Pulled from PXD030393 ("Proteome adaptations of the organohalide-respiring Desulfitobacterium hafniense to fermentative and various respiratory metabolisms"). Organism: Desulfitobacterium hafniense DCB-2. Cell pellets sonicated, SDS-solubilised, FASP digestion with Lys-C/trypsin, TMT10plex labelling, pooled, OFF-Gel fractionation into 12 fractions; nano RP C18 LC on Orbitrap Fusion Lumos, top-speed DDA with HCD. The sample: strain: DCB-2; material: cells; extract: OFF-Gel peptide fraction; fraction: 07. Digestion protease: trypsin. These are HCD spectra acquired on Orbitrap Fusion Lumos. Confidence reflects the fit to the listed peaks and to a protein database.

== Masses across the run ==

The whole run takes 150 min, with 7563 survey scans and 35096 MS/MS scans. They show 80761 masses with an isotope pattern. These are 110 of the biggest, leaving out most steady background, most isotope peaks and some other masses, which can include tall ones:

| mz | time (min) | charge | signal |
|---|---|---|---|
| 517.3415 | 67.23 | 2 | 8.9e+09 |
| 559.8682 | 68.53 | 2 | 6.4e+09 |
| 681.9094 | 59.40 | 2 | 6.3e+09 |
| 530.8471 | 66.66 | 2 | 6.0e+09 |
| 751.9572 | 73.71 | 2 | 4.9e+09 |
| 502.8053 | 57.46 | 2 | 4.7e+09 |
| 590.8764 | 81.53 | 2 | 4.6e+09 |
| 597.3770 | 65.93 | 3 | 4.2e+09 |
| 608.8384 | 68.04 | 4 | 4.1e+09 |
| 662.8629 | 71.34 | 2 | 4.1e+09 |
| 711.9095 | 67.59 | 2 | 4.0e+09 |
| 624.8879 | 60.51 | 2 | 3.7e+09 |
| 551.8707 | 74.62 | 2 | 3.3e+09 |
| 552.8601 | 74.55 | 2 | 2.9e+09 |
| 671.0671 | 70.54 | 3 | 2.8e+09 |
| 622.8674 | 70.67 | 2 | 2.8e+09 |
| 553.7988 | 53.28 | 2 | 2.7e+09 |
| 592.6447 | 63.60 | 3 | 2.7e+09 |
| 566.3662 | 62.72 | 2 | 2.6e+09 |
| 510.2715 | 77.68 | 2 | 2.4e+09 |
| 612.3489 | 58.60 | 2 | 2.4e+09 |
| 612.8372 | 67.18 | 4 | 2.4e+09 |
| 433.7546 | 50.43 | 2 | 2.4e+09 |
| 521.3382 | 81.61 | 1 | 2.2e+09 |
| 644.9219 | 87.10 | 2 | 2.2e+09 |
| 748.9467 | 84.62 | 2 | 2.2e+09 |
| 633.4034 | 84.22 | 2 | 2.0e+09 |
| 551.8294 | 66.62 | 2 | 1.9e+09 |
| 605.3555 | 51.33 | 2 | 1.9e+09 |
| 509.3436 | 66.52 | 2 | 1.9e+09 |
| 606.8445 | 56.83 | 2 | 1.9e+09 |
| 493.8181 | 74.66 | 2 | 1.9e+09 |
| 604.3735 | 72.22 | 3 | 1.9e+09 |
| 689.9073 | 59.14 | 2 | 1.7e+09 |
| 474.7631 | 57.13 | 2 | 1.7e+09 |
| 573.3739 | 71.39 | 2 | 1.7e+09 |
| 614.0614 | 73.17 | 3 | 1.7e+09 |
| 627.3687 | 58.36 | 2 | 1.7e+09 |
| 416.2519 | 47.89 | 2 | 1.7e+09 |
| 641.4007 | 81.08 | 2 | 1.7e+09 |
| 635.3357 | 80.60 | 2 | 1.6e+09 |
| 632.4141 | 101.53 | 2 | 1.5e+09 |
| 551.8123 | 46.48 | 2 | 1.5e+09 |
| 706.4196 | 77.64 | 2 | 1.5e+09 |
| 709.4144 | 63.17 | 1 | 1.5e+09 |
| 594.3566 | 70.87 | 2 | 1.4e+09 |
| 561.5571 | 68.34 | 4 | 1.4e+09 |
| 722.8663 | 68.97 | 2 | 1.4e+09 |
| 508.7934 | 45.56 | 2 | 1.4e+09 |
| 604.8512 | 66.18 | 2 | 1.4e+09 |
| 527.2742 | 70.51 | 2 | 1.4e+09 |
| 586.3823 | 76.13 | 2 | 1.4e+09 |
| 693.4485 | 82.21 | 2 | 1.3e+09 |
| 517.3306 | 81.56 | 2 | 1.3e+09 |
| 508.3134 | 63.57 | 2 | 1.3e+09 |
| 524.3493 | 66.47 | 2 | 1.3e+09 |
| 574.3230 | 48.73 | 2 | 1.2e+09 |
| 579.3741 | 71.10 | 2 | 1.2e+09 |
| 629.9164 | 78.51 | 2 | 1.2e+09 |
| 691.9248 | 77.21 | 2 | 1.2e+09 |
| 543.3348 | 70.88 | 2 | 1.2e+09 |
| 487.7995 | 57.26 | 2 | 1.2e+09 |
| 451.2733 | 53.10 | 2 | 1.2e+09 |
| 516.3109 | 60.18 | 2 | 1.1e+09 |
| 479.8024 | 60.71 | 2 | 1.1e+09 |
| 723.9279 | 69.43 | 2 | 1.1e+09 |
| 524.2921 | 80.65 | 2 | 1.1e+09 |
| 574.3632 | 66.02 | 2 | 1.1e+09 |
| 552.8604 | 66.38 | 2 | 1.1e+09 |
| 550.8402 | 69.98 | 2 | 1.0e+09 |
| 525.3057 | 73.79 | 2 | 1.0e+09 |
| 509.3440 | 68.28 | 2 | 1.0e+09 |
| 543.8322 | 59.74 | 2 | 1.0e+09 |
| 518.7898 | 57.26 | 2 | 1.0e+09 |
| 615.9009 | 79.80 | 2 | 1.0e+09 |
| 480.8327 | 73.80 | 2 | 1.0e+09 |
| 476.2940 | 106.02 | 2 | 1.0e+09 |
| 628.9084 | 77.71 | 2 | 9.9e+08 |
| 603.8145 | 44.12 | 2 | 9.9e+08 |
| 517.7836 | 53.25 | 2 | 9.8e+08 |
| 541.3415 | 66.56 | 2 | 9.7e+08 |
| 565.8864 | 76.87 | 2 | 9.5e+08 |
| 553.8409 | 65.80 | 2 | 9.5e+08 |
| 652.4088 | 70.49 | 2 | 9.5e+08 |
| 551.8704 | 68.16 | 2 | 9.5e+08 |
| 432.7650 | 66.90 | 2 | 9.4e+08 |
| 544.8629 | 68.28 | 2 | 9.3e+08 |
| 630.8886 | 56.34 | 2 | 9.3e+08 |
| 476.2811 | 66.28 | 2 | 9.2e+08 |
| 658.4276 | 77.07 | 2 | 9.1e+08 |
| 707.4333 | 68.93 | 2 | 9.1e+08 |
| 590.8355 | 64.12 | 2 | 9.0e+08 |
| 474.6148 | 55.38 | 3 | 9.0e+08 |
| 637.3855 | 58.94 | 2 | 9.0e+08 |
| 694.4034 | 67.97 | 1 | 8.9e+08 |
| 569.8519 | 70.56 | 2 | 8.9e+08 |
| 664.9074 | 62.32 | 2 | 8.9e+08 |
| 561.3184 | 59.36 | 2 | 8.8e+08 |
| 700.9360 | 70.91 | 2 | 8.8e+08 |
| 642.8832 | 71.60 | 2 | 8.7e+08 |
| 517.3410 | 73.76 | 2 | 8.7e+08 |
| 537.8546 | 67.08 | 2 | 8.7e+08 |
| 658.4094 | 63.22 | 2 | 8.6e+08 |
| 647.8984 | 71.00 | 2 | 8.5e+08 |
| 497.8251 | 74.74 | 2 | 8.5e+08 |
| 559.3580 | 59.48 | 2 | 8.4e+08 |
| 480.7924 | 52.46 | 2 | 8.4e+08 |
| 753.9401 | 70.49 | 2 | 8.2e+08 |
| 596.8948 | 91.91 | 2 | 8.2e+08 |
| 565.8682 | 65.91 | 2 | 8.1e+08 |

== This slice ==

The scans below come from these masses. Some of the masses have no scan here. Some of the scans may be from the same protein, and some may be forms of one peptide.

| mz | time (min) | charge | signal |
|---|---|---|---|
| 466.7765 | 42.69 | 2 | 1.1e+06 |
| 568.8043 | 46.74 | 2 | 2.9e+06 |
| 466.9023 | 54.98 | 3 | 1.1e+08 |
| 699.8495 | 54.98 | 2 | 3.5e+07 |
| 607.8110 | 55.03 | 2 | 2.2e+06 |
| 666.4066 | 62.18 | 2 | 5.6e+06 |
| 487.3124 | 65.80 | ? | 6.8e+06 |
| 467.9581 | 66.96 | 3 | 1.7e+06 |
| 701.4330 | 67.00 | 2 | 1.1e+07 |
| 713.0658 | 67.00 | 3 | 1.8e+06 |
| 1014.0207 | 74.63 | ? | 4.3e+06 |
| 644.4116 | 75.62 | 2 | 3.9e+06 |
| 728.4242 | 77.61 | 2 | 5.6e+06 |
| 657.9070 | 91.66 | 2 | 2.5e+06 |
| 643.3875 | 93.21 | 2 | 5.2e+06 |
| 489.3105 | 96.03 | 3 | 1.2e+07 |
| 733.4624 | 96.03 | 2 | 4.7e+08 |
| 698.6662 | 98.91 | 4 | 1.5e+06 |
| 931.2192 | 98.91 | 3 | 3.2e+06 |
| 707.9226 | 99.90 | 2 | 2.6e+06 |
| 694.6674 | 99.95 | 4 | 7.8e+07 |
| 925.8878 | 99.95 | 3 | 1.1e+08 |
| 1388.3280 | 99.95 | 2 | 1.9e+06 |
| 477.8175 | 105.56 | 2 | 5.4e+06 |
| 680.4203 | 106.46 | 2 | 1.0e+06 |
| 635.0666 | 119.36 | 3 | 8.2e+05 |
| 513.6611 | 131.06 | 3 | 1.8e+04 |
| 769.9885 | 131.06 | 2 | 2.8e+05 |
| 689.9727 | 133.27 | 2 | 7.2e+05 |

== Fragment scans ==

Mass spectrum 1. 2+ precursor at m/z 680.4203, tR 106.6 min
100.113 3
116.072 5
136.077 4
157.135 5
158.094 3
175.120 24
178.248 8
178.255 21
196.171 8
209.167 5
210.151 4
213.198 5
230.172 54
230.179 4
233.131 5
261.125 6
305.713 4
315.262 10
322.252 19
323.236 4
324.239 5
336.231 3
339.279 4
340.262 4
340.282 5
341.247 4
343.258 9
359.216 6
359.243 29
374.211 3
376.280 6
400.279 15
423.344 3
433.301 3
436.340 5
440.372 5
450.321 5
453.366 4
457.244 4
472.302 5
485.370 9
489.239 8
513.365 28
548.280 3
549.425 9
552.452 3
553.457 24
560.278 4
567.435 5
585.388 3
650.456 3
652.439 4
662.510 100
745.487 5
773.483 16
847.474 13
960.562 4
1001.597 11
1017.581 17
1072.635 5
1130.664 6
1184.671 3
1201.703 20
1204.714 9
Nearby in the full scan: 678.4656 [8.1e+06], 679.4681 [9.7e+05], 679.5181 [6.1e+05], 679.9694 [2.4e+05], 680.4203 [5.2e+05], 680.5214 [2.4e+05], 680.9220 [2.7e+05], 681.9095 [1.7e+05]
Sequence: [TMT6plex]-IGLPYIDAIR (very strong, 99%)
Source protein: DNA 3'-5' helicase (Dhaf_0673, B8FVV2)
Labelled peaks:
- 175.120: y1
- 359.243: y3
- 847.474: y7
- 960.562: y8
- 1017.581: y9
- 343.258: b1
- 400.279: b2
- 513.365: b3
- 773.483: b5
- 1001.597: b7
- 1072.635: b8
- 158.094: y1-NH3
- 457.244: y4-NH3
- 315.262: a1
- 485.370: a3
- 745.487: a5
- 374.211: internal-LPY
- 489.239: internal-PYID
- 560.278: internal-PYIDA
- 136.077: imm. Y
- 230.172: intact tag

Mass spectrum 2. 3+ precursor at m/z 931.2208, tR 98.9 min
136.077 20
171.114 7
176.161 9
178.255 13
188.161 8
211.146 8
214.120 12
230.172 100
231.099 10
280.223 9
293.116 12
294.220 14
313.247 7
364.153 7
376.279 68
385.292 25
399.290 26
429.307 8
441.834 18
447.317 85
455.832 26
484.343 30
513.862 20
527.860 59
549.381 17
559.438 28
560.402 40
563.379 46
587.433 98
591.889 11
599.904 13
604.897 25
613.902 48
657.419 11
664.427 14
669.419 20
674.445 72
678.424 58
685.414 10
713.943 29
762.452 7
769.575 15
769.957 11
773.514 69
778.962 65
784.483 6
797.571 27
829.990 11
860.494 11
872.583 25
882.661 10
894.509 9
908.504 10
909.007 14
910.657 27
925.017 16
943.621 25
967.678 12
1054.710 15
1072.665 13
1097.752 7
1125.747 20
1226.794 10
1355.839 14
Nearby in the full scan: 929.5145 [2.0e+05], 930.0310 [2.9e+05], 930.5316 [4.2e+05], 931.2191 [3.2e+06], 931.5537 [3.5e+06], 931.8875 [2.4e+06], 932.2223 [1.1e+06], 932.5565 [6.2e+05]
Sequence: no reliable match

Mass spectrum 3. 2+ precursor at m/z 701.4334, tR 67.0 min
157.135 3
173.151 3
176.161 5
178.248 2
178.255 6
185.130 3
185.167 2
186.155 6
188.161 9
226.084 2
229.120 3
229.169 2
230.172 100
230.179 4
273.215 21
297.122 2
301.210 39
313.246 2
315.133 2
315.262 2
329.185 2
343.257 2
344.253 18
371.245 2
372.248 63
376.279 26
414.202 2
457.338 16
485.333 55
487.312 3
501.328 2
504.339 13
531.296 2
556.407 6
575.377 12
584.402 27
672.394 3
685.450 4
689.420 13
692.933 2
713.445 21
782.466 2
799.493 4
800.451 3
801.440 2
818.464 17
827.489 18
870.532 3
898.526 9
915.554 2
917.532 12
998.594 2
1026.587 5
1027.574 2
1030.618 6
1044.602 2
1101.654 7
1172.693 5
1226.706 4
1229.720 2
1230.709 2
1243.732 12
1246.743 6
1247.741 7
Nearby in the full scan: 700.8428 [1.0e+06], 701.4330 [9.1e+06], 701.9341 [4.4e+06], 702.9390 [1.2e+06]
Sequence: [TMT6plex]-AALVENAQK[TMT6plex] (very strong, 99%)
Source protein: CO dehydrogenase/acetyl-CoA synthase delta subunit, TIM barrel (Dhaf_2796, B8FXA1)
Labelled peaks:
- 376.279: y1
- 504.339: y2
- 575.377: y3
- 689.420: y4
- 818.464: y5
- 917.532: y6
- 1030.618: y7
- 1101.654: y8
- 301.210: b1
- 372.248: b2
- 485.333: b3
- 584.402: b4
- 713.445: b5
- 827.489: b6
- 898.526: b7
- 1026.587: b8
- 487.312: y2-NH3
- 672.394: y4-NH3
- 800.451: y5-H2O
- 801.440: y5-NH3
- 273.215: a1
- 344.253: a2
- 457.338: a3
- 556.407: a4
- 685.450: a5
- 799.493: a6
- 870.532: a7
- 998.594: a8
- 157.135: internal-AL-CO
- 185.130: internal-AL
- 229.120: internal-VE
- 297.122: internal-ENA-H2O
- 315.133: internal-ENA
- 414.202: internal-VENA
- 230.172: intact tag

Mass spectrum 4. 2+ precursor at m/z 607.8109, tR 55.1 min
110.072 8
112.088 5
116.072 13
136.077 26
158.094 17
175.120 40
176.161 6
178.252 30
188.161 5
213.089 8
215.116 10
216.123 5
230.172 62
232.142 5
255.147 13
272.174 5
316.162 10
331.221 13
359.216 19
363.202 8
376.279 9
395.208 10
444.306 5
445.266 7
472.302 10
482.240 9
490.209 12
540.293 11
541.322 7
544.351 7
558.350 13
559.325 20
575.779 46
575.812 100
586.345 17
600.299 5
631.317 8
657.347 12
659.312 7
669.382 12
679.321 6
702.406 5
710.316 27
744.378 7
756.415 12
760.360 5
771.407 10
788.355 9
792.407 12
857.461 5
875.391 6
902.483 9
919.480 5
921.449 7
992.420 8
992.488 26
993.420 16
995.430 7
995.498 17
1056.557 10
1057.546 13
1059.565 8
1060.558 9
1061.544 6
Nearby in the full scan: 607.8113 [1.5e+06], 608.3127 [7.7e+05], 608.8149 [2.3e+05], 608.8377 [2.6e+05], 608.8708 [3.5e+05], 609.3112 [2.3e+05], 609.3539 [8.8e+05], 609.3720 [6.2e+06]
Sequence: [TMT6plex]-ELNM[Oxidation]SYGR (very strong, 99%)
Source protein: DNA 3'-5' helicase (Dhaf_0673, B8FVV2)
Labelled peaks:
- 175.120: y1
- 232.142: y2
- 395.208: y3
- 482.240: y4
- 359.216: b1
- 472.302: b2
- 586.345: b3
- 158.094: y1-NH3
- 215.116: y2-NH3
- 679.321: y6-CH4SO
- 792.407: y7-CH4SO
- 669.382: b4-CH4SO
- 756.415: b5-CH4SO
- 919.480: b6-CH4SO
- 331.221: a1
- 444.306: a2
- 558.350: a3
- 575.812: precursor-CH4SO²⁺
- 112.088: imm. R-NH3
- 136.077: imm. Y
- 230.172: intact tag
Looks chimeric with: [TMT6plex]-TNPDSLSPR, charge 2, m/z 608.34; its peaks: y2 272.174, b2 445.266, y5 559.325, b4 657.347, b5 744.378, y7 771.407, b6 857.461

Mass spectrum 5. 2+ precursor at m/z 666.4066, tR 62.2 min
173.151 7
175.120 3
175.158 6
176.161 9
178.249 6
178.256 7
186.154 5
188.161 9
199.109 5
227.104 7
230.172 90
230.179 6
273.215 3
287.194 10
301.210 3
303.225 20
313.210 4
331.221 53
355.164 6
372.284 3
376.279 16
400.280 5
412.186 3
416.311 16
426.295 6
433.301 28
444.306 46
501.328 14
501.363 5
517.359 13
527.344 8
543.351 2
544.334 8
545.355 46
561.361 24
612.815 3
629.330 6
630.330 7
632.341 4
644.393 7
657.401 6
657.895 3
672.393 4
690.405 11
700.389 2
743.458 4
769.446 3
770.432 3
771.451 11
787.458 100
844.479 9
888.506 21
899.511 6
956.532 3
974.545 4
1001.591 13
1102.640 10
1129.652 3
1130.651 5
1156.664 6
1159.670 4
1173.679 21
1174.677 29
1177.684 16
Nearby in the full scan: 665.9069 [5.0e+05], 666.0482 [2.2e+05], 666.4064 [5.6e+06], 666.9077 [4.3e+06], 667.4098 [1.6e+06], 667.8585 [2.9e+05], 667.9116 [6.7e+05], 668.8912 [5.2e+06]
Sequence: [TMT6plex]-TLTPEQGK[TMT6plex] (very strong, 99%)
Source protein: Replication restart protein PriA (priA, B8FS82)
Labelled peaks:
- 376.279: y1
- 433.301: y2
- 561.361: y3
- 690.405: y4
- 787.458: y5
- 888.506: y6
- 1001.591: y7
- 331.221: b1
- 444.306: b2
- 545.355: b3
- 771.451: b5
- 899.511: b6
- 956.532: b7
- 543.351: y3-H2O
- 544.334: y3-NH3
- 672.393: y4-H2O
- 769.446: y5-H2O
- 770.432: y5-NH3
- 426.295: b2-H2O
- 527.344: b3-H2O
- 303.225: a1
- 416.311: a2
- 517.359: a3
- 743.458: a5
- 657.401: precursor-H2O²⁺
- 657.895: precursor-NH3²⁺
- 199.109: internal-TP
- 227.104: internal-PE
- 355.164: internal-PEQ
- 412.186: internal-PEQG
- 230.172: intact tag

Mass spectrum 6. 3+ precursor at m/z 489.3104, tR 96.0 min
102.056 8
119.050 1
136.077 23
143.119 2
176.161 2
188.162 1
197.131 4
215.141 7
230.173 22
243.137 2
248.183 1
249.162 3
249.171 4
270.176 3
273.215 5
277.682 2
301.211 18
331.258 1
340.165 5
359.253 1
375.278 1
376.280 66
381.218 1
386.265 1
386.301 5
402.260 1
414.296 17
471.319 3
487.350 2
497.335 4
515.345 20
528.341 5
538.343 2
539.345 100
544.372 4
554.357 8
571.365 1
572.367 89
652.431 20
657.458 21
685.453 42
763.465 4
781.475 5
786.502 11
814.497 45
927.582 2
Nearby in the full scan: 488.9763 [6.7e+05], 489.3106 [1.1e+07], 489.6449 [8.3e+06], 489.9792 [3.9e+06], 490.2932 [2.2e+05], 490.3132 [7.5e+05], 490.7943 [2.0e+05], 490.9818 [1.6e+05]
Sequence: [TMT6plex]-ALTGLEIYK[TMT6plex] (very strong, 99%)
Source protein: CO dehydrogenase/acetyl-CoA synthase delta subunit, TIM barrel (Dhaf_2796, B8FXA1)
Labelled peaks:
- 376.280: y1
- 539.345: y2
- 270.176: y2²⁺
- 652.431: y3
- 781.475: y4
- 301.211: b1
- 414.296: b2
- 515.345: b3
- 572.367: b4
- 685.453: b5
- 814.497: b6
- 927.582: b7
- 359.253: y1-NH3
- 763.465: y4-H2O
- 497.335: b3-H2O
- 554.357: b4-H2O
- 273.215: a1
- 386.301: a2
- 487.350: a3
- 544.372: a4
- 657.458: a5
- 786.502: a6
- 197.131: internal-LT-H2O
- 215.141: internal-LT
- 243.137: internal-LE
- 102.056: imm. E
- 136.077: imm. Y
- 230.173: intact tag

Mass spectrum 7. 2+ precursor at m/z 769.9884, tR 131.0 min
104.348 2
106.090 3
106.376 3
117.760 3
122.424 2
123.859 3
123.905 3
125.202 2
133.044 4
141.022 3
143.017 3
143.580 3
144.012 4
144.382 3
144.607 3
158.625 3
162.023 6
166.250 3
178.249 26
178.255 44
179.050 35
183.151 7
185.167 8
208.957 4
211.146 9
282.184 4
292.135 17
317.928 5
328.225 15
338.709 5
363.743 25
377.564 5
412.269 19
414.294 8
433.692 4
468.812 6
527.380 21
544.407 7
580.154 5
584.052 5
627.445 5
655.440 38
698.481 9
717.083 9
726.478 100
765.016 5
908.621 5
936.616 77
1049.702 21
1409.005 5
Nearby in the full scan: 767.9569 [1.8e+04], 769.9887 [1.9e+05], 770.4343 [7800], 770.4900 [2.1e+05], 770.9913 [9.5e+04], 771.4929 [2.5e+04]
Sequence: [TMT6plex]-ALLQAPLIVVLC[Carbamidomethyl] (very strong, 99%)
Source protein: Nitroreductase (Dhaf_0372, B8G1R6)
Labelled peaks:
- 179.050: y1
- 292.135: y2
- 414.294: b2
- 527.380: b3
- 655.440: b4
- 726.478: b5
- 936.616: b7
- 1049.702: b8
- 627.445: a4
- 698.481: a5
- 908.621: a7
- 183.151: internal-PL-CO
- 211.146: internal-PL
- 282.184: internal-APL
- 133.044: imm. C(cam)

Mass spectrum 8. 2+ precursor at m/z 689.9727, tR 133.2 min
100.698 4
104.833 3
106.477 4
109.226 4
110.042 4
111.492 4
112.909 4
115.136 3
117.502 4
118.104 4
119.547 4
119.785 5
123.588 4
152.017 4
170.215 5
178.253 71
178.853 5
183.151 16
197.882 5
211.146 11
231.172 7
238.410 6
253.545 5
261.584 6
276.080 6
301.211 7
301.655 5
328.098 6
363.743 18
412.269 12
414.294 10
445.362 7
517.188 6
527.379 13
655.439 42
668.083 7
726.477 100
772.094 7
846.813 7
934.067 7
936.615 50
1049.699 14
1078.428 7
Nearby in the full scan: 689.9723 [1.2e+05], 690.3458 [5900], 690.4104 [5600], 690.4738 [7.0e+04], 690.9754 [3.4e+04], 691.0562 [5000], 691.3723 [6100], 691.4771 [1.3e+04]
Compared with scan 7, the neutral mass is about 160.03 Da lighter. Recurring here: that scan's b2, b3, b4, b5, b7 and b8.
Sequence: [TMT6plex]-ALLQAPLIVVL (very strong, 99%)
Source protein: Nitroreductase (Dhaf_0372, B8G1R6)
Labelled peaks:
- 231.172: y2
- 301.211: b1
- 414.294: b2
- 527.379: b3
- 655.439: b4
- 726.477: b5
- 936.615: b7
- 1049.699: b8
- 183.151: internal-PL-CO
- 211.146: internal-PL

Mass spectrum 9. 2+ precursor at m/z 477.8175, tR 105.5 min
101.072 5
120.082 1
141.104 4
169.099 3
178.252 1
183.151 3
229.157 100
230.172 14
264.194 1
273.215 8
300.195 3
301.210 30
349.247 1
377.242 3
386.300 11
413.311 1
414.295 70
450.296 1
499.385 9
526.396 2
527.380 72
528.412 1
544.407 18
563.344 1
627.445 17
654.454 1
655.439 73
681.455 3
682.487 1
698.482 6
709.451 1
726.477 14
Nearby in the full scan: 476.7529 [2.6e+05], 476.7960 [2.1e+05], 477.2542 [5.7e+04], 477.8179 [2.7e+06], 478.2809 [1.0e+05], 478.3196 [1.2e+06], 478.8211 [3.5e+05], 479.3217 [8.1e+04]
Relative to scan 8, this peptide measures about 424.31 Da lighter. Shared peaks include that scan's b1, b2, b3, b4 and b5.
Sequence: [TMT6plex]-ALLQAPL (strong, 95%)
Source protein: Nitroreductase (Dhaf_0372, B8G1R6)
Labelled peaks:
- 229.157: y2
- 300.195: y3
- 301.210: b1
- 414.295: b2
- 527.380: b3
- 655.439: b4
- 726.477: b5
- 709.451: b5-NH3
- 273.215: a1
- 386.300: a2
- 499.385: a3
- 627.445: a4
- 698.482: a5
- 141.104: internal-AP-CO
- 169.099: internal-AP
- 101.072: imm. Q
- 230.172: intact tag

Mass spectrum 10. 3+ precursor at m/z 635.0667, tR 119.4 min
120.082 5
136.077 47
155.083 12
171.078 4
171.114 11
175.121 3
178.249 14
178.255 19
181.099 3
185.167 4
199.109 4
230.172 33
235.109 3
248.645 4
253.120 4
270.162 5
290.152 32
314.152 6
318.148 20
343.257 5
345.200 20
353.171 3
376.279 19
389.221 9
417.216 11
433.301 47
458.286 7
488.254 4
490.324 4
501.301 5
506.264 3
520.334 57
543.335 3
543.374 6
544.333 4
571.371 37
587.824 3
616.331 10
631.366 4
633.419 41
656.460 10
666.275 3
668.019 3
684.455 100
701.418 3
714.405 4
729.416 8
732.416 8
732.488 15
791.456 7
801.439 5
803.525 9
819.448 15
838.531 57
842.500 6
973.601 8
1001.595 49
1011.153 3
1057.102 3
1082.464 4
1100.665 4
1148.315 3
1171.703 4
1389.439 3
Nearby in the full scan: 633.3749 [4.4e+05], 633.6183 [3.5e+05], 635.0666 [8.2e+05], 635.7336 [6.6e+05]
Sequence: [TMT6plex]-N[Deamidated]LIIPGYVAVISGK[TMT6plex] (very strong, 99%)
Source protein: CO dehydrogenase/acetyl-CoA synthase delta subunit, TIM barrel (Dhaf_2796, B8FXA1)
Labelled peaks:
- 376.279: y1
- 433.301: y2
- 520.334: y3
- 633.419: y4
- 732.488: y5
- 803.525: y6
- 345.200: b1
- 458.286: b2
- 571.371: b3
- 684.455: b4
- 838.531: b6
- 1001.595: b7
- 1100.665: b8
- 1171.703: b9
- 543.374: a3
- 656.460: a4
- 973.601: a7
- 155.083: internal-PG
- 171.114: internal-VA
- 318.148: internal-PGY
- 417.216: internal-PGYV
- 488.254: internal-PGYVA
- 136.077: imm. Y
- 230.172: intact tag

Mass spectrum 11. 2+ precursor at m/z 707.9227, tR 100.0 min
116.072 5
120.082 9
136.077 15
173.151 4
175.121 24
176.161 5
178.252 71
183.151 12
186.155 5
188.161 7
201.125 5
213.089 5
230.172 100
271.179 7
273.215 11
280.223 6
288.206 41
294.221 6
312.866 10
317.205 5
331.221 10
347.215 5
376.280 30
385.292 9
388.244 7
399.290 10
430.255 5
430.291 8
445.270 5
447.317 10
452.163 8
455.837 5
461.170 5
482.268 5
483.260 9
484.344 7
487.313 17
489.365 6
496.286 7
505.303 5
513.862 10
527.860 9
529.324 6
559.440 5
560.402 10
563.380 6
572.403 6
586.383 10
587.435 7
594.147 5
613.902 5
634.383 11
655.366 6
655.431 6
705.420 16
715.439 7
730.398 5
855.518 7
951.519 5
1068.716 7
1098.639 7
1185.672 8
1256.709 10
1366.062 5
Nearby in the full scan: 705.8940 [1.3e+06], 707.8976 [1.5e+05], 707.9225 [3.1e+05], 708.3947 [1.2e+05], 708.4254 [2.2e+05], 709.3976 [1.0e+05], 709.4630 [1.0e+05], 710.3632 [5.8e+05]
Sequence: [TMT6plex]-SAVFAPLPDLR (very strong, 99%)
Source protein: Replication restart protein PriA (priA, B8FS82)
Labelled peaks:
- 175.121: y1
- 288.206: y2
- 1098.639: y10
- 317.205: b1
- 388.244: b2
- 487.313: b3
- 634.383: b4
- 705.420: b5
- 271.179: y2-NH3
- 483.260: y4-NH3
- 505.303: y9-H2O²⁺
- 120.082: imm. F
- 230.172: intact tag

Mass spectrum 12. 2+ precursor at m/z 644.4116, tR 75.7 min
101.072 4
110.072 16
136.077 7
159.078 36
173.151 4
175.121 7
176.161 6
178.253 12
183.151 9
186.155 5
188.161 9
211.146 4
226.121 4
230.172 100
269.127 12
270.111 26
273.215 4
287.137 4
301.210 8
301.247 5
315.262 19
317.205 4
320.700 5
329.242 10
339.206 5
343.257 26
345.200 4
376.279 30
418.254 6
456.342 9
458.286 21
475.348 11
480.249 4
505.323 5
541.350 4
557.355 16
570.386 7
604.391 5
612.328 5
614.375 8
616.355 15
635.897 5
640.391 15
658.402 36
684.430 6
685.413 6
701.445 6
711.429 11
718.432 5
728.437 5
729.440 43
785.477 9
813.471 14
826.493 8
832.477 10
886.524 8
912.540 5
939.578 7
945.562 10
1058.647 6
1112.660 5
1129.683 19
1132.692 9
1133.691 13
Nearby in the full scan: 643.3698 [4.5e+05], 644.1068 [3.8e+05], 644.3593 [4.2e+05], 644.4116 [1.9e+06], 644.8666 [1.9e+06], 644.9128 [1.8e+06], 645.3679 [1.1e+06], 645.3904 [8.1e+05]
Sequence: [TMT6plex]-LLNNEVK[TMT6plex] (very strong, 99%)
Source protein: DNA 3'-5' helicase (Dhaf_0673, B8FVV2)
Labelled peaks:
- 376.279: y1
- 475.348: y2
- 604.391: y3
- 718.432: y4
- 832.477: y5
- 945.562: y6
- 343.257: b1
- 456.342: b2
- 570.386: b3
- 684.430: b4
- 813.471: b5
- 912.540: b6
- 315.262: a1
- 785.477: a5
- 635.897: precursor-NH3²⁺
- 230.172: intact tag

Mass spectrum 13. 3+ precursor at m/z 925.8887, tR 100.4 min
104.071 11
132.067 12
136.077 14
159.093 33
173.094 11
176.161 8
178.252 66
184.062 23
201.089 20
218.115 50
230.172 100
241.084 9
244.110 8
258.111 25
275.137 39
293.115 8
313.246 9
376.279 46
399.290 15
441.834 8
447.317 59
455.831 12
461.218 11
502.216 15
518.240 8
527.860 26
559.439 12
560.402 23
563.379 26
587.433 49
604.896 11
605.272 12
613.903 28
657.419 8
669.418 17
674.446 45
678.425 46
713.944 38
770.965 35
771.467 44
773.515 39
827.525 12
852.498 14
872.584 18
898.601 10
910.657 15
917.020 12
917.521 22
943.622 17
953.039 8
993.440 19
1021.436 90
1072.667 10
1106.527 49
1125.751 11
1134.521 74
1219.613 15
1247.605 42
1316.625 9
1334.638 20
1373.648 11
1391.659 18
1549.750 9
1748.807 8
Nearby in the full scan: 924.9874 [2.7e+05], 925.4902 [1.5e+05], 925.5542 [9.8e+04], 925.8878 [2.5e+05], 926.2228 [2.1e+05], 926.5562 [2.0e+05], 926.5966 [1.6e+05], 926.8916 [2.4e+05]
Sequence: [TMT6plex]-K[TMT6plex]PLIGSATEANYEAVVNLAK[TMT6plex] (very strong, 99%)
Source protein: CO dehydrogenase/acetyl-CoA synthase delta subunit, TIM barrel (Dhaf_2796, B8FXA1)
Labelled peaks:
- 376.279: y1
- 447.317: y2
- 560.402: y3
- 674.446: y4
- 773.515: y5
- 872.584: y6
- 943.622: y7
- 1072.667: y8
- 587.433: b1
- 399.290: b3²⁺
- 910.657: b4
- 455.831: b4²⁺
- 527.860: b6²⁺
- 1125.751: b7
- 563.379: b7²⁺
- 613.903: b8²⁺
- 678.425: b9²⁺
- 713.944: b10²⁺
- 770.965: b11²⁺
- 852.498: b12²⁺
- 917.020: b13²⁺
- 657.419: y4-NH3
- 604.896: b8-H2O²⁺
- 669.418: b9-H2O²⁺
- 559.439: a1
- 173.094: internal-AT
- 201.089: internal-EA
- 293.115: internal-YE
- 136.077: imm. Y
- 230.172: intact tag
- 771.467: b11²⁺ M+1
- 917.521: b13²⁺ M+1

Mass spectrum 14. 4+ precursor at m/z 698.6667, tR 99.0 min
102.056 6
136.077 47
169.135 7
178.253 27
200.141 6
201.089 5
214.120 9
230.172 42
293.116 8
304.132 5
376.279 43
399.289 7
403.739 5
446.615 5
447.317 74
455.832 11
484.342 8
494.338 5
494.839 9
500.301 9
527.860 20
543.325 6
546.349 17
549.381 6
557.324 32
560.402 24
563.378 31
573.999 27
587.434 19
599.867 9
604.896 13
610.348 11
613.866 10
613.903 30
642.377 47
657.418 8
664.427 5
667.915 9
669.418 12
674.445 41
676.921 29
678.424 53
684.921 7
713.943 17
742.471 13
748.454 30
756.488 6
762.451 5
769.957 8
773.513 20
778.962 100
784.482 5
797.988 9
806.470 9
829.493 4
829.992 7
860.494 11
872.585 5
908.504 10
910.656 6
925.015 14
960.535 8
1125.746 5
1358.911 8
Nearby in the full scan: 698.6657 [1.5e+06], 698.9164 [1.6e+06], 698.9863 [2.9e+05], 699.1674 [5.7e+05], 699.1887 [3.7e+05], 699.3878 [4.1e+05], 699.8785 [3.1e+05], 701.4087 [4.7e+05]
Sequence: unknown

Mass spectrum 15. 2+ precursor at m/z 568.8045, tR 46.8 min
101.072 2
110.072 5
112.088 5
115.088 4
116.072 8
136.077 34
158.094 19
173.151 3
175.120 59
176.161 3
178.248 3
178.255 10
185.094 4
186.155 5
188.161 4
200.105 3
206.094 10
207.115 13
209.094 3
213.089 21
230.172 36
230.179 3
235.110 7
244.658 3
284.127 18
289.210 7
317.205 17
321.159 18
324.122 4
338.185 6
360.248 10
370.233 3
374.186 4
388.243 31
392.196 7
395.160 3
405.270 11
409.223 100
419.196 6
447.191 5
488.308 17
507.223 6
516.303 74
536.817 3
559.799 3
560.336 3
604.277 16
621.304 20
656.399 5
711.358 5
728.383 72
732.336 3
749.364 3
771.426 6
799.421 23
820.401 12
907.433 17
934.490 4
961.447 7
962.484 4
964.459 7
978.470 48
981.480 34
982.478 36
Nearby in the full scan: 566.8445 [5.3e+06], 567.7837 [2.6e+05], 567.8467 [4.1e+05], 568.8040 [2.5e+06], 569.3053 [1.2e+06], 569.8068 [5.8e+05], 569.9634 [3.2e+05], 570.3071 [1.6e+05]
Sequence: [TMT6plex]-SAQPDAYR (very strong, 99%)
Source protein: Methyltransferase type 11 (Dhaf_2166, B8FSI9)
Labelled peaks:
- 175.120: y1
- 338.185: y2
- 409.223: y3
- 621.304: y5
- 749.364: y6
- 820.401: y7
- 317.205: b1
- 388.243: b2
- 516.303: b3
- 728.383: b5
- 799.421: b6
- 962.484: b7
- 158.094: y1-NH3
- 321.159: y2-NH3
- 392.196: y3-NH3
- 507.223: y4-NH3
- 604.277: y5-NH3
- 732.336: y6-NH3
- 370.233: b2-H2O
- 711.358: b5-NH3
- 289.210: a1
- 360.248: a2
- 488.308: a3
- 771.426: a6
- 934.490: a7
- 559.799: precursor-H2O²⁺
- 185.094: internal-PD-CO
- 200.105: internal-AQ
- 207.115: internal-AY-CO
- 213.089: internal-PD
- 235.110: internal-AY
- 284.127: internal-PDA
- 447.191: internal-PDAY
- 101.072: imm. Q
- 112.088: imm. R-NH3
- 136.077: imm. Y
- 230.172: intact tag

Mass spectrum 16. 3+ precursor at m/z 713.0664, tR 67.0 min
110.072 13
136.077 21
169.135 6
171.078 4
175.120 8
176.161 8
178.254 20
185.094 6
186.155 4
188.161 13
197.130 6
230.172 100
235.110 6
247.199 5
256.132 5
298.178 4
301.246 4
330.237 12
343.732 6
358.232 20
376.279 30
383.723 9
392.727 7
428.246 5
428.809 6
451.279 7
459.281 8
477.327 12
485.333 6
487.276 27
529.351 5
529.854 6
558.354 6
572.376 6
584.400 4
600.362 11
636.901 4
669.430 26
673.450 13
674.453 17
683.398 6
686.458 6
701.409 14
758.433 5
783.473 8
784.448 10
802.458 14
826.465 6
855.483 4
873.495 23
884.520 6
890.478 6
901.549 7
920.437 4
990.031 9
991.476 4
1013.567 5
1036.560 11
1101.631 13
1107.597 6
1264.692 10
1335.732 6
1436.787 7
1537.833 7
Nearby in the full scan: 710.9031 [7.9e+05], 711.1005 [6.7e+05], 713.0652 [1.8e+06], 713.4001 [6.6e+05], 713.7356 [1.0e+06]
Sequence: [TMT6plex]-QELTTAYAETNPGRK[TMT6plex] (very strong, 99%)
Source protein: Nitroreductase (Dhaf_0372, B8G1R6)
Labelled peaks:
- 376.279: y1
- 686.458: y4
- 343.732: y4²⁺
- 901.549: y6
- 451.279: y6²⁺
- 1101.631: y8
- 1264.692: y9
- 1335.732: y10
- 1436.787: y11
- 1537.833: y12
- 890.478: y14²⁺
- 358.232: b1
- 487.276: b2
- 600.362: b3
- 701.409: b4
- 802.458: b5
- 873.495: b6
- 1036.560: b7
- 1107.597: b8
- 572.376: y3-NH3
- 669.430: y4-NH3
- 783.473: y5-NH3
- 884.520: y6-NH3
- 1013.567: y7-NH3
- 683.398: b4-H2O
- 784.448: b5-H2O
- 855.483: b6-H2O
- 330.237: a1
- 459.281: a2
- 235.110: internal-AY
- 136.077: imm. Y
- 230.172: intact tag

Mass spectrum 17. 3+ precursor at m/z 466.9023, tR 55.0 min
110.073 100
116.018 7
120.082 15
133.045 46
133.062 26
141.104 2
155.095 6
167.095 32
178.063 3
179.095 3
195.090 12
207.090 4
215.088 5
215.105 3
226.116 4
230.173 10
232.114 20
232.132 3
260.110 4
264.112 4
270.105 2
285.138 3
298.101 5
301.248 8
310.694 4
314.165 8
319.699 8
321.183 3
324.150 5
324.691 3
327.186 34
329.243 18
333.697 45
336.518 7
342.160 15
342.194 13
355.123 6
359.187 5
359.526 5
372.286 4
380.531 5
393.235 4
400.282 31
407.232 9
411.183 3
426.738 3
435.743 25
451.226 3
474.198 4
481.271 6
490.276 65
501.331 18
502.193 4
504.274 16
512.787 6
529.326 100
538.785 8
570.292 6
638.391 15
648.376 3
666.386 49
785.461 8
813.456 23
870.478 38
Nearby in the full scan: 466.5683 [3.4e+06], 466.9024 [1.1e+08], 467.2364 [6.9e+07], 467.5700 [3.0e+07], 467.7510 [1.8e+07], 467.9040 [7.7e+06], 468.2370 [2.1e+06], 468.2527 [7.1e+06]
Sequence: [TMT6plex]-VAEHFGHC[Carbamidomethyl]VN (very strong, 99%)
Source protein: Dinitrogenase iron-molybdenum cofactor biosynthesis protein (Dhaf_1986, B8FRB1)
Labelled peaks:
- 133.062: y1
- 232.132: y2
- 329.243: b1
- 400.282: b2
- 529.326: b3
- 666.386: b4
- 333.697: b4²⁺
- 813.456: b5
- 407.232: b5²⁺
- 870.478: b6
- 435.743: b6²⁺
- 504.274: b7²⁺
- 215.105: y2-NH3
- 648.376: b4-H2O
- 324.691: b4-H2O²⁺
- 426.738: b6-H2O²⁺
- 301.248: a1
- 372.286: a2
- 501.331: a3
- 638.391: a4
- 785.461: a5
- 167.095: internal-GH-CO
- 195.090: internal-GH
- 232.114: internal-C[Carbamidomethyl]V-CO
- 260.110: internal-C[Carbamidomethyl]V
- 270.105: internal-HC[Carbamidomethyl]-CO
- 285.138: internal-HF
- 298.101: internal-HC[Carbamidomethyl]
- 342.160: internal-HFG
- 355.123: internal-GHC[Carbamidomethyl]
- 502.193: internal-FGHC[Carbamidomethyl]
- 110.073: imm. H
- 120.082: imm. F
- 133.045: imm. C(cam)
- 230.173: intact tag

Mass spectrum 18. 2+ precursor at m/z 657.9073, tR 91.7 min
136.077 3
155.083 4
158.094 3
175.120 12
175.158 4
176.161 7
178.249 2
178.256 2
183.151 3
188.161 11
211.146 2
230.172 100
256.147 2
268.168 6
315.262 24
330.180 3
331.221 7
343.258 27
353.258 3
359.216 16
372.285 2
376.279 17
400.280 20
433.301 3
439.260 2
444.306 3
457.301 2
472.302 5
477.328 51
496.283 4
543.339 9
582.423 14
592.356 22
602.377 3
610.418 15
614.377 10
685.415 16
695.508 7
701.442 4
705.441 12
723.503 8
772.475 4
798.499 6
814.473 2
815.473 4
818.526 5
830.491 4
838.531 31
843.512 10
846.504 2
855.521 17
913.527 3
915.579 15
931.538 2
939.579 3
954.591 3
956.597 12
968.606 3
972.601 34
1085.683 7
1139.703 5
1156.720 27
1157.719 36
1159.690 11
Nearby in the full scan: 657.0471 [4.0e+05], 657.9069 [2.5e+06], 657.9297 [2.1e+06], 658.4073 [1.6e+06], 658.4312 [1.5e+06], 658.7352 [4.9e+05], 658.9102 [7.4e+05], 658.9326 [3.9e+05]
Sequence: [TMT6plex]-EIAAALGITAR (very strong, 99%)
Source protein: Stage 0 sporulation protein A homolog (Dhaf_0100, B8FY64)
Labelled peaks:
- 175.120: y1
- 701.442: y7
- 772.475: y8
- 843.512: y9
- 956.597: y10
- 359.216: b1
- 472.302: b2
- 543.339: b3
- 614.377: b4
- 685.415: b5
- 798.499: b6
- 855.521: b7
- 968.606: b8
- 158.094: y1-NH3
- 330.180: y3-NH3
- 939.579: y10-NH3
- 331.221: a1
- 444.306: a2
- 230.172: intact tag

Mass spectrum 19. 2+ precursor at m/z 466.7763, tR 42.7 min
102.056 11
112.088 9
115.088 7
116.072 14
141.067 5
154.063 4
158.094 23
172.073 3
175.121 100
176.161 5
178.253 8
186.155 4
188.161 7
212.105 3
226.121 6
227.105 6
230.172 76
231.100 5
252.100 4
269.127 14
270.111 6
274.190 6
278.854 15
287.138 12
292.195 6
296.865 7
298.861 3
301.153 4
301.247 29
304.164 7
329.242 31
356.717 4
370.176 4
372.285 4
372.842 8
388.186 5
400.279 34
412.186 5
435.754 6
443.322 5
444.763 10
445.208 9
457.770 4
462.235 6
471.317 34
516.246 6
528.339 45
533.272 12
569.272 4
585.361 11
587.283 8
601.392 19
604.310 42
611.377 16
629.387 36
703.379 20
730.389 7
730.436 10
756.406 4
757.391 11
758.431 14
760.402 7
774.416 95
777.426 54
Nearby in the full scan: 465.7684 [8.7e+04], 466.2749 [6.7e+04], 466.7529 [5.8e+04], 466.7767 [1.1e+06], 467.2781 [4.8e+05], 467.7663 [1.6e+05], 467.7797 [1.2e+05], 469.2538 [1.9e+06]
Sequence: [TMT6plex]-VAAGTER (very strong, 99%)
Source protein: CO dehydrogenase/acetyl-CoA synthase delta subunit, TIM barrel (Dhaf_2796, B8FXA1)
Labelled peaks:
- 175.121: y1
- 304.164: y2
- 462.235: y4
- 533.272: y5
- 604.310: y6
- 329.242: b1
- 400.279: b2
- 471.317: b3
- 528.339: b4
- 629.387: b5
- 758.431: b6
- 158.094: y1-NH3
- 287.138: y2-NH3
- 388.186: y3-NH3
- 445.208: y4-NH3
- 516.246: y5-NH3
- 587.283: y6-NH3
- 611.377: b5-H2O
- 301.247: a1
- 372.285: a2
- 443.322: a3
- 601.392: a5
- 730.436: a6
- 457.770: precursor-H2O²⁺
- 231.100: internal-TE
- 301.153: internal-AAGT
- 102.056: imm. E
- 112.088: imm. R-NH3
- 230.172: intact tag

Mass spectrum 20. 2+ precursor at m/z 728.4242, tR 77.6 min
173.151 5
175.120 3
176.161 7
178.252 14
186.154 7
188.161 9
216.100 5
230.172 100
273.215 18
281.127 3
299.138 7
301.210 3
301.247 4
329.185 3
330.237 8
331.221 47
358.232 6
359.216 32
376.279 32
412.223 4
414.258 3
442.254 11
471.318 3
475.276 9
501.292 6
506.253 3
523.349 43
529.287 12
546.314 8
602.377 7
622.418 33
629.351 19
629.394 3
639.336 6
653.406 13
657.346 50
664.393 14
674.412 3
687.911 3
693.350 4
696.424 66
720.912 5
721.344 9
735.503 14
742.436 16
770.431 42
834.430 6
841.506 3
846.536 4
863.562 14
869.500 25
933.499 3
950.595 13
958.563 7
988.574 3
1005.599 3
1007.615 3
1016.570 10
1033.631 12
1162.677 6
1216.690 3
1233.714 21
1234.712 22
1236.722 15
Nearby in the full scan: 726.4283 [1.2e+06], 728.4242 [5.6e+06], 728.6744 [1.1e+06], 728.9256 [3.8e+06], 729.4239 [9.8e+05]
Sequence: [TMT6plex]-EM[Oxidation]SQIVFK[TMT6plex] (very strong, 99%)
Source protein: Nitroreductase (Dhaf_0372, B8G1R6)
Labelled peaks:
- 376.279: y1
- 523.349: y2
- 622.418: y3
- 735.503: y4
- 863.562: y5
- 950.595: y6
- 359.216: b1
- 506.253: b2
- 721.344: b4
- 834.430: b5
- 933.499: b6
- 846.536: y5-NH3
- 1033.631: y7-CH4SO
- 442.254: b2-CH4SO
- 529.287: b3-CH4SO
- 657.346: b4-CH4SO
- 770.431: b5-CH4SO
- 869.500: b6-CH4SO
- 1016.570: b7-CH4SO
- 331.221: a1
- 693.350: a4
- 696.424: precursor-CH4SO²⁺
- 329.185: internal-SQI
- 230.172: intact tag

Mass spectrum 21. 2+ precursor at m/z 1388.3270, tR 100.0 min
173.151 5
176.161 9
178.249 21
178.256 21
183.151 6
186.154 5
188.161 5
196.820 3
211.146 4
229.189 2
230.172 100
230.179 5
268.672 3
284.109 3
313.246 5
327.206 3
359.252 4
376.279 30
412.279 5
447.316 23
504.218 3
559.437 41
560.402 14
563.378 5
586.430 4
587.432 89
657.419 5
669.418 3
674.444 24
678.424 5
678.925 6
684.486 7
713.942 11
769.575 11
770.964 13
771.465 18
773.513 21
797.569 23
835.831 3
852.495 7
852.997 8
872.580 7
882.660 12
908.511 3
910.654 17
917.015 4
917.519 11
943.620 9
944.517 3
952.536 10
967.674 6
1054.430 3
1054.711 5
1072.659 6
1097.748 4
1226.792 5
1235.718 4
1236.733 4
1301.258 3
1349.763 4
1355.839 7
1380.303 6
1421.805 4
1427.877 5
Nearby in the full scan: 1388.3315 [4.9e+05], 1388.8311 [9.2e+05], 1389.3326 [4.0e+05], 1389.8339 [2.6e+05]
The same neutral mass as scan 13, in a different charge state and at about the same time. Recurring here: scan 13's y1, y2, y3, y4, y5, y6, y7 and y8.
Sequence: [TMT6plex]-K[TMT6plex]PLIGSATEANYEAVVNLAK[TMT6plex] (very strong, 99%)
Source protein: CO dehydrogenase/acetyl-CoA synthase delta subunit, TIM barrel (Dhaf_2796, B8FXA1)
Labelled peaks:
- 376.279: y1
- 447.316: y2
- 560.402: y3
- 674.444: y4
- 773.513: y5
- 872.580: y6
- 943.620: y7
- 1072.659: y8
- 1235.718: y9
- 1349.763: y10
- 587.432: b1
- 684.486: b2
- 797.569: b3
- 910.654: b4
- 967.674: b5
- 1054.711: b6
- 1226.792: b8
- 1355.839: b9
- 713.942: b10²⁺
- 770.964: b11²⁺
- 852.495: b12²⁺
- 917.015: b13²⁺
- 952.536: b14²⁺
- 359.252: y1-NH3
- 657.419: y4-NH3
- 908.511: b13-NH3²⁺
- 559.437: a1
- 769.575: a3
- 882.660: a4
- 183.151: internal-PL-CO
- 211.146: internal-PL
- 327.206: internal-VNL
- 230.172: intact tag
- 771.465: b11²⁺ M+1
- 852.997: b12²⁺ M+1

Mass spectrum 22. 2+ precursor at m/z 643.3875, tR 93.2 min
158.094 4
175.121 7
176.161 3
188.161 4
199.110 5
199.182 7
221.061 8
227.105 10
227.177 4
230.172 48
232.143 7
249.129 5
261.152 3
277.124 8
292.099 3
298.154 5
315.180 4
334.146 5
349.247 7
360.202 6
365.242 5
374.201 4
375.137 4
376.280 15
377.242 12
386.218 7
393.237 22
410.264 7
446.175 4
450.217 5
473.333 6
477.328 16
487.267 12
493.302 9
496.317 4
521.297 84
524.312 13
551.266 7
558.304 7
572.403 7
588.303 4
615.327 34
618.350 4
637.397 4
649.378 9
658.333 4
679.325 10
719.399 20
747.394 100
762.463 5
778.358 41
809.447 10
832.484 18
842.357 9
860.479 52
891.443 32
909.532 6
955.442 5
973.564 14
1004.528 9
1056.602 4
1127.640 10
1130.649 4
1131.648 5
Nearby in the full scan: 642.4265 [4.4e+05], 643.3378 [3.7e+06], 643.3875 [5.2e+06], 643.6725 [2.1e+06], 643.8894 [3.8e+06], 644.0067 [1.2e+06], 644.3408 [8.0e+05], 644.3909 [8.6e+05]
Sequence: [TMT6plex]-FFIGDTK[TMT6plex] (strong, 90%)
Source protein: Formate dehydrogenase, gamma subunit (Dhaf_4269, B8FUK4)
Labelled peaks:
- 376.280: y1
- 477.328: y2
- 649.378: y4
- 762.463: y5
- 909.532: y6
- 377.242: b1
- 524.312: b2
- 637.397: b3
- 809.447: b5
- 349.247: a1
- 496.317: a2
- 230.172: intact tag

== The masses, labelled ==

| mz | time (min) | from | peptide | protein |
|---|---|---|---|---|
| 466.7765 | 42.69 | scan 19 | [TMT6plex]-VAAGTER | CO dehydrogenase/acetyl-CoA synthase delta subunit, TIM barrel (B8FXA1) |
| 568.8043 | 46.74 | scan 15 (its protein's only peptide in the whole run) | [TMT6plex]-SAQPDAYR | Methyltransferase type 11 (B8FSI9) (rests on one peptide) |
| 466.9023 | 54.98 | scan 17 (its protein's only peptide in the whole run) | [TMT6plex]-VAEHFGHC[Carbamidomethyl]VN | Dinitrogenase iron-molybdenum cofactor biosynthesis protein (B8FRB1) (rests on one peptide) |
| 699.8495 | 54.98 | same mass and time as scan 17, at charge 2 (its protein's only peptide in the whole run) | [TMT6plex]-VAEHFGHC[Carbamidomethyl]VN | Dinitrogenase iron-molybdenum cofactor biosynthesis protein (B8FRB1) (rests on one peptide) |
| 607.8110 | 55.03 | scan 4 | [TMT6plex]-ELNM[Oxidation]SYGR | DNA 3'-5' helicase (B8FVV2) |
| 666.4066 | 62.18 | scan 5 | [TMT6plex]-TLTPEQGK[TMT6plex] | priA |
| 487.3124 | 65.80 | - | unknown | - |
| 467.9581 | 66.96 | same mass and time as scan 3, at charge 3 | [TMT6plex]-AALVENAQK[TMT6plex] | CO dehydrogenase/acetyl-CoA synthase delta subunit, TIM barrel (B8FXA1) |
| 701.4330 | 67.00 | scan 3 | [TMT6plex]-AALVENAQK[TMT6plex] | CO dehydrogenase/acetyl-CoA synthase delta subunit, TIM barrel (B8FXA1) |
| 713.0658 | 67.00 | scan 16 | [TMT6plex]-QELTTAYAETNPGRK[TMT6plex] | Nitroreductase (B8G1R6) |
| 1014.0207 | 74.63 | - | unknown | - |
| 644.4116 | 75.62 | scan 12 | [TMT6plex]-LLNNEVK[TMT6plex] | DNA 3'-5' helicase (B8FVV2) |
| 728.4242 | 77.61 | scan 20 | [TMT6plex]-EM[Oxidation]SQIVFK[TMT6plex] | Nitroreductase (B8G1R6) |
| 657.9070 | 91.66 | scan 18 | [TMT6plex]-EIAAALGITAR | Stage 0 sporulation protein A homolog (B8FY64) |
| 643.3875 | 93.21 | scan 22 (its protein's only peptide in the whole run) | [TMT6plex]-FFIGDTK[TMT6plex] | Formate dehydrogenase, gamma subunit (B8FUK4) (rests on one peptide) |
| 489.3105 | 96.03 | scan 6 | [TMT6plex]-ALTGLEIYK[TMT6plex] | CO dehydrogenase/acetyl-CoA synthase delta subunit, TIM barrel (B8FXA1) |
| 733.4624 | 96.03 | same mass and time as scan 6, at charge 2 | [TMT6plex]-ALTGLEIYK[TMT6plex] | CO dehydrogenase/acetyl-CoA synthase delta subunit, TIM barrel (B8FXA1) |
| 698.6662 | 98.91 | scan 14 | unknown | - |
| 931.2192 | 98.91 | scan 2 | unknown | - |
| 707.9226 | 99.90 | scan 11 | [TMT6plex]-SAVFAPLPDLR | priA |
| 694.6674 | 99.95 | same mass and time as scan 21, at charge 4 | [TMT6plex]-K[TMT6plex]PLIGSATEANYEAVVNLAK[TMT6plex] | CO dehydrogenase/acetyl-CoA synthase delta subunit, TIM barrel (B8FXA1) |
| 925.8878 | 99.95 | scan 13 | [TMT6plex]-K[TMT6plex]PLIGSATEANYEAVVNLAK[TMT6plex] | CO dehydrogenase/acetyl-CoA synthase delta subunit, TIM barrel (B8FXA1) |
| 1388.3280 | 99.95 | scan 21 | [TMT6plex]-K[TMT6plex]PLIGSATEANYEAVVNLAK[TMT6plex] | CO dehydrogenase/acetyl-CoA synthase delta subunit, TIM barrel (B8FXA1) |
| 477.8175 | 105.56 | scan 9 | [TMT6plex]-ALLQAPL | Nitroreductase (B8G1R6) |
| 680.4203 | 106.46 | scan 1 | [TMT6plex]-IGLPYIDAIR | DNA 3'-5' helicase (B8FVV2) |
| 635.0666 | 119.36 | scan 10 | [TMT6plex]-N[Deamidated]LIIPGYVAVISGK[TMT6plex] | CO dehydrogenase/acetyl-CoA synthase delta subunit, TIM barrel (B8FXA1) |
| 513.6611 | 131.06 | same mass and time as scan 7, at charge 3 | [TMT6plex]-ALLQAPLIVVLC[Carbamidomethyl] | Nitroreductase (B8G1R6) |
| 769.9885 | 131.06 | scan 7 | [TMT6plex]-ALLQAPLIVVLC[Carbamidomethyl] | Nitroreductase (B8G1R6) |
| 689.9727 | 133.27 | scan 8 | [TMT6plex]-ALLQAPLIVVL | Nitroreductase (B8G1R6) |

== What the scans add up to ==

- Scans 1, 4 and 12: 3 peptides of DNA 3'-5' helicase (Dhaf_0673, B8FVV2). These scans cover residues 289-295, 391-398 and 607-616 of its 695 residues.
- Scans 3, 6, 10, 13, 19 and 21: 5 peptides of CO dehydrogenase/acetyl-CoA synthase delta subunit, TIM barrel (Dhaf_2796, B8FXA1). These scans cover residues 2-10, 147-153, 176-195, 212-220 and 401-414 of its 440 residues.
- Scans 5 and 11: 2 peptides of Replication restart protein PriA (priA, B8FS82). These scans cover residues 232-239 and 341-351 of its 775 residues.
- Scans 7, 8, 9, 16 and 20: 5 peptides of Nitroreductase (Dhaf_0372, B8G1R6). These scans cover residues 57-83 and 163-170 of its 178 residues.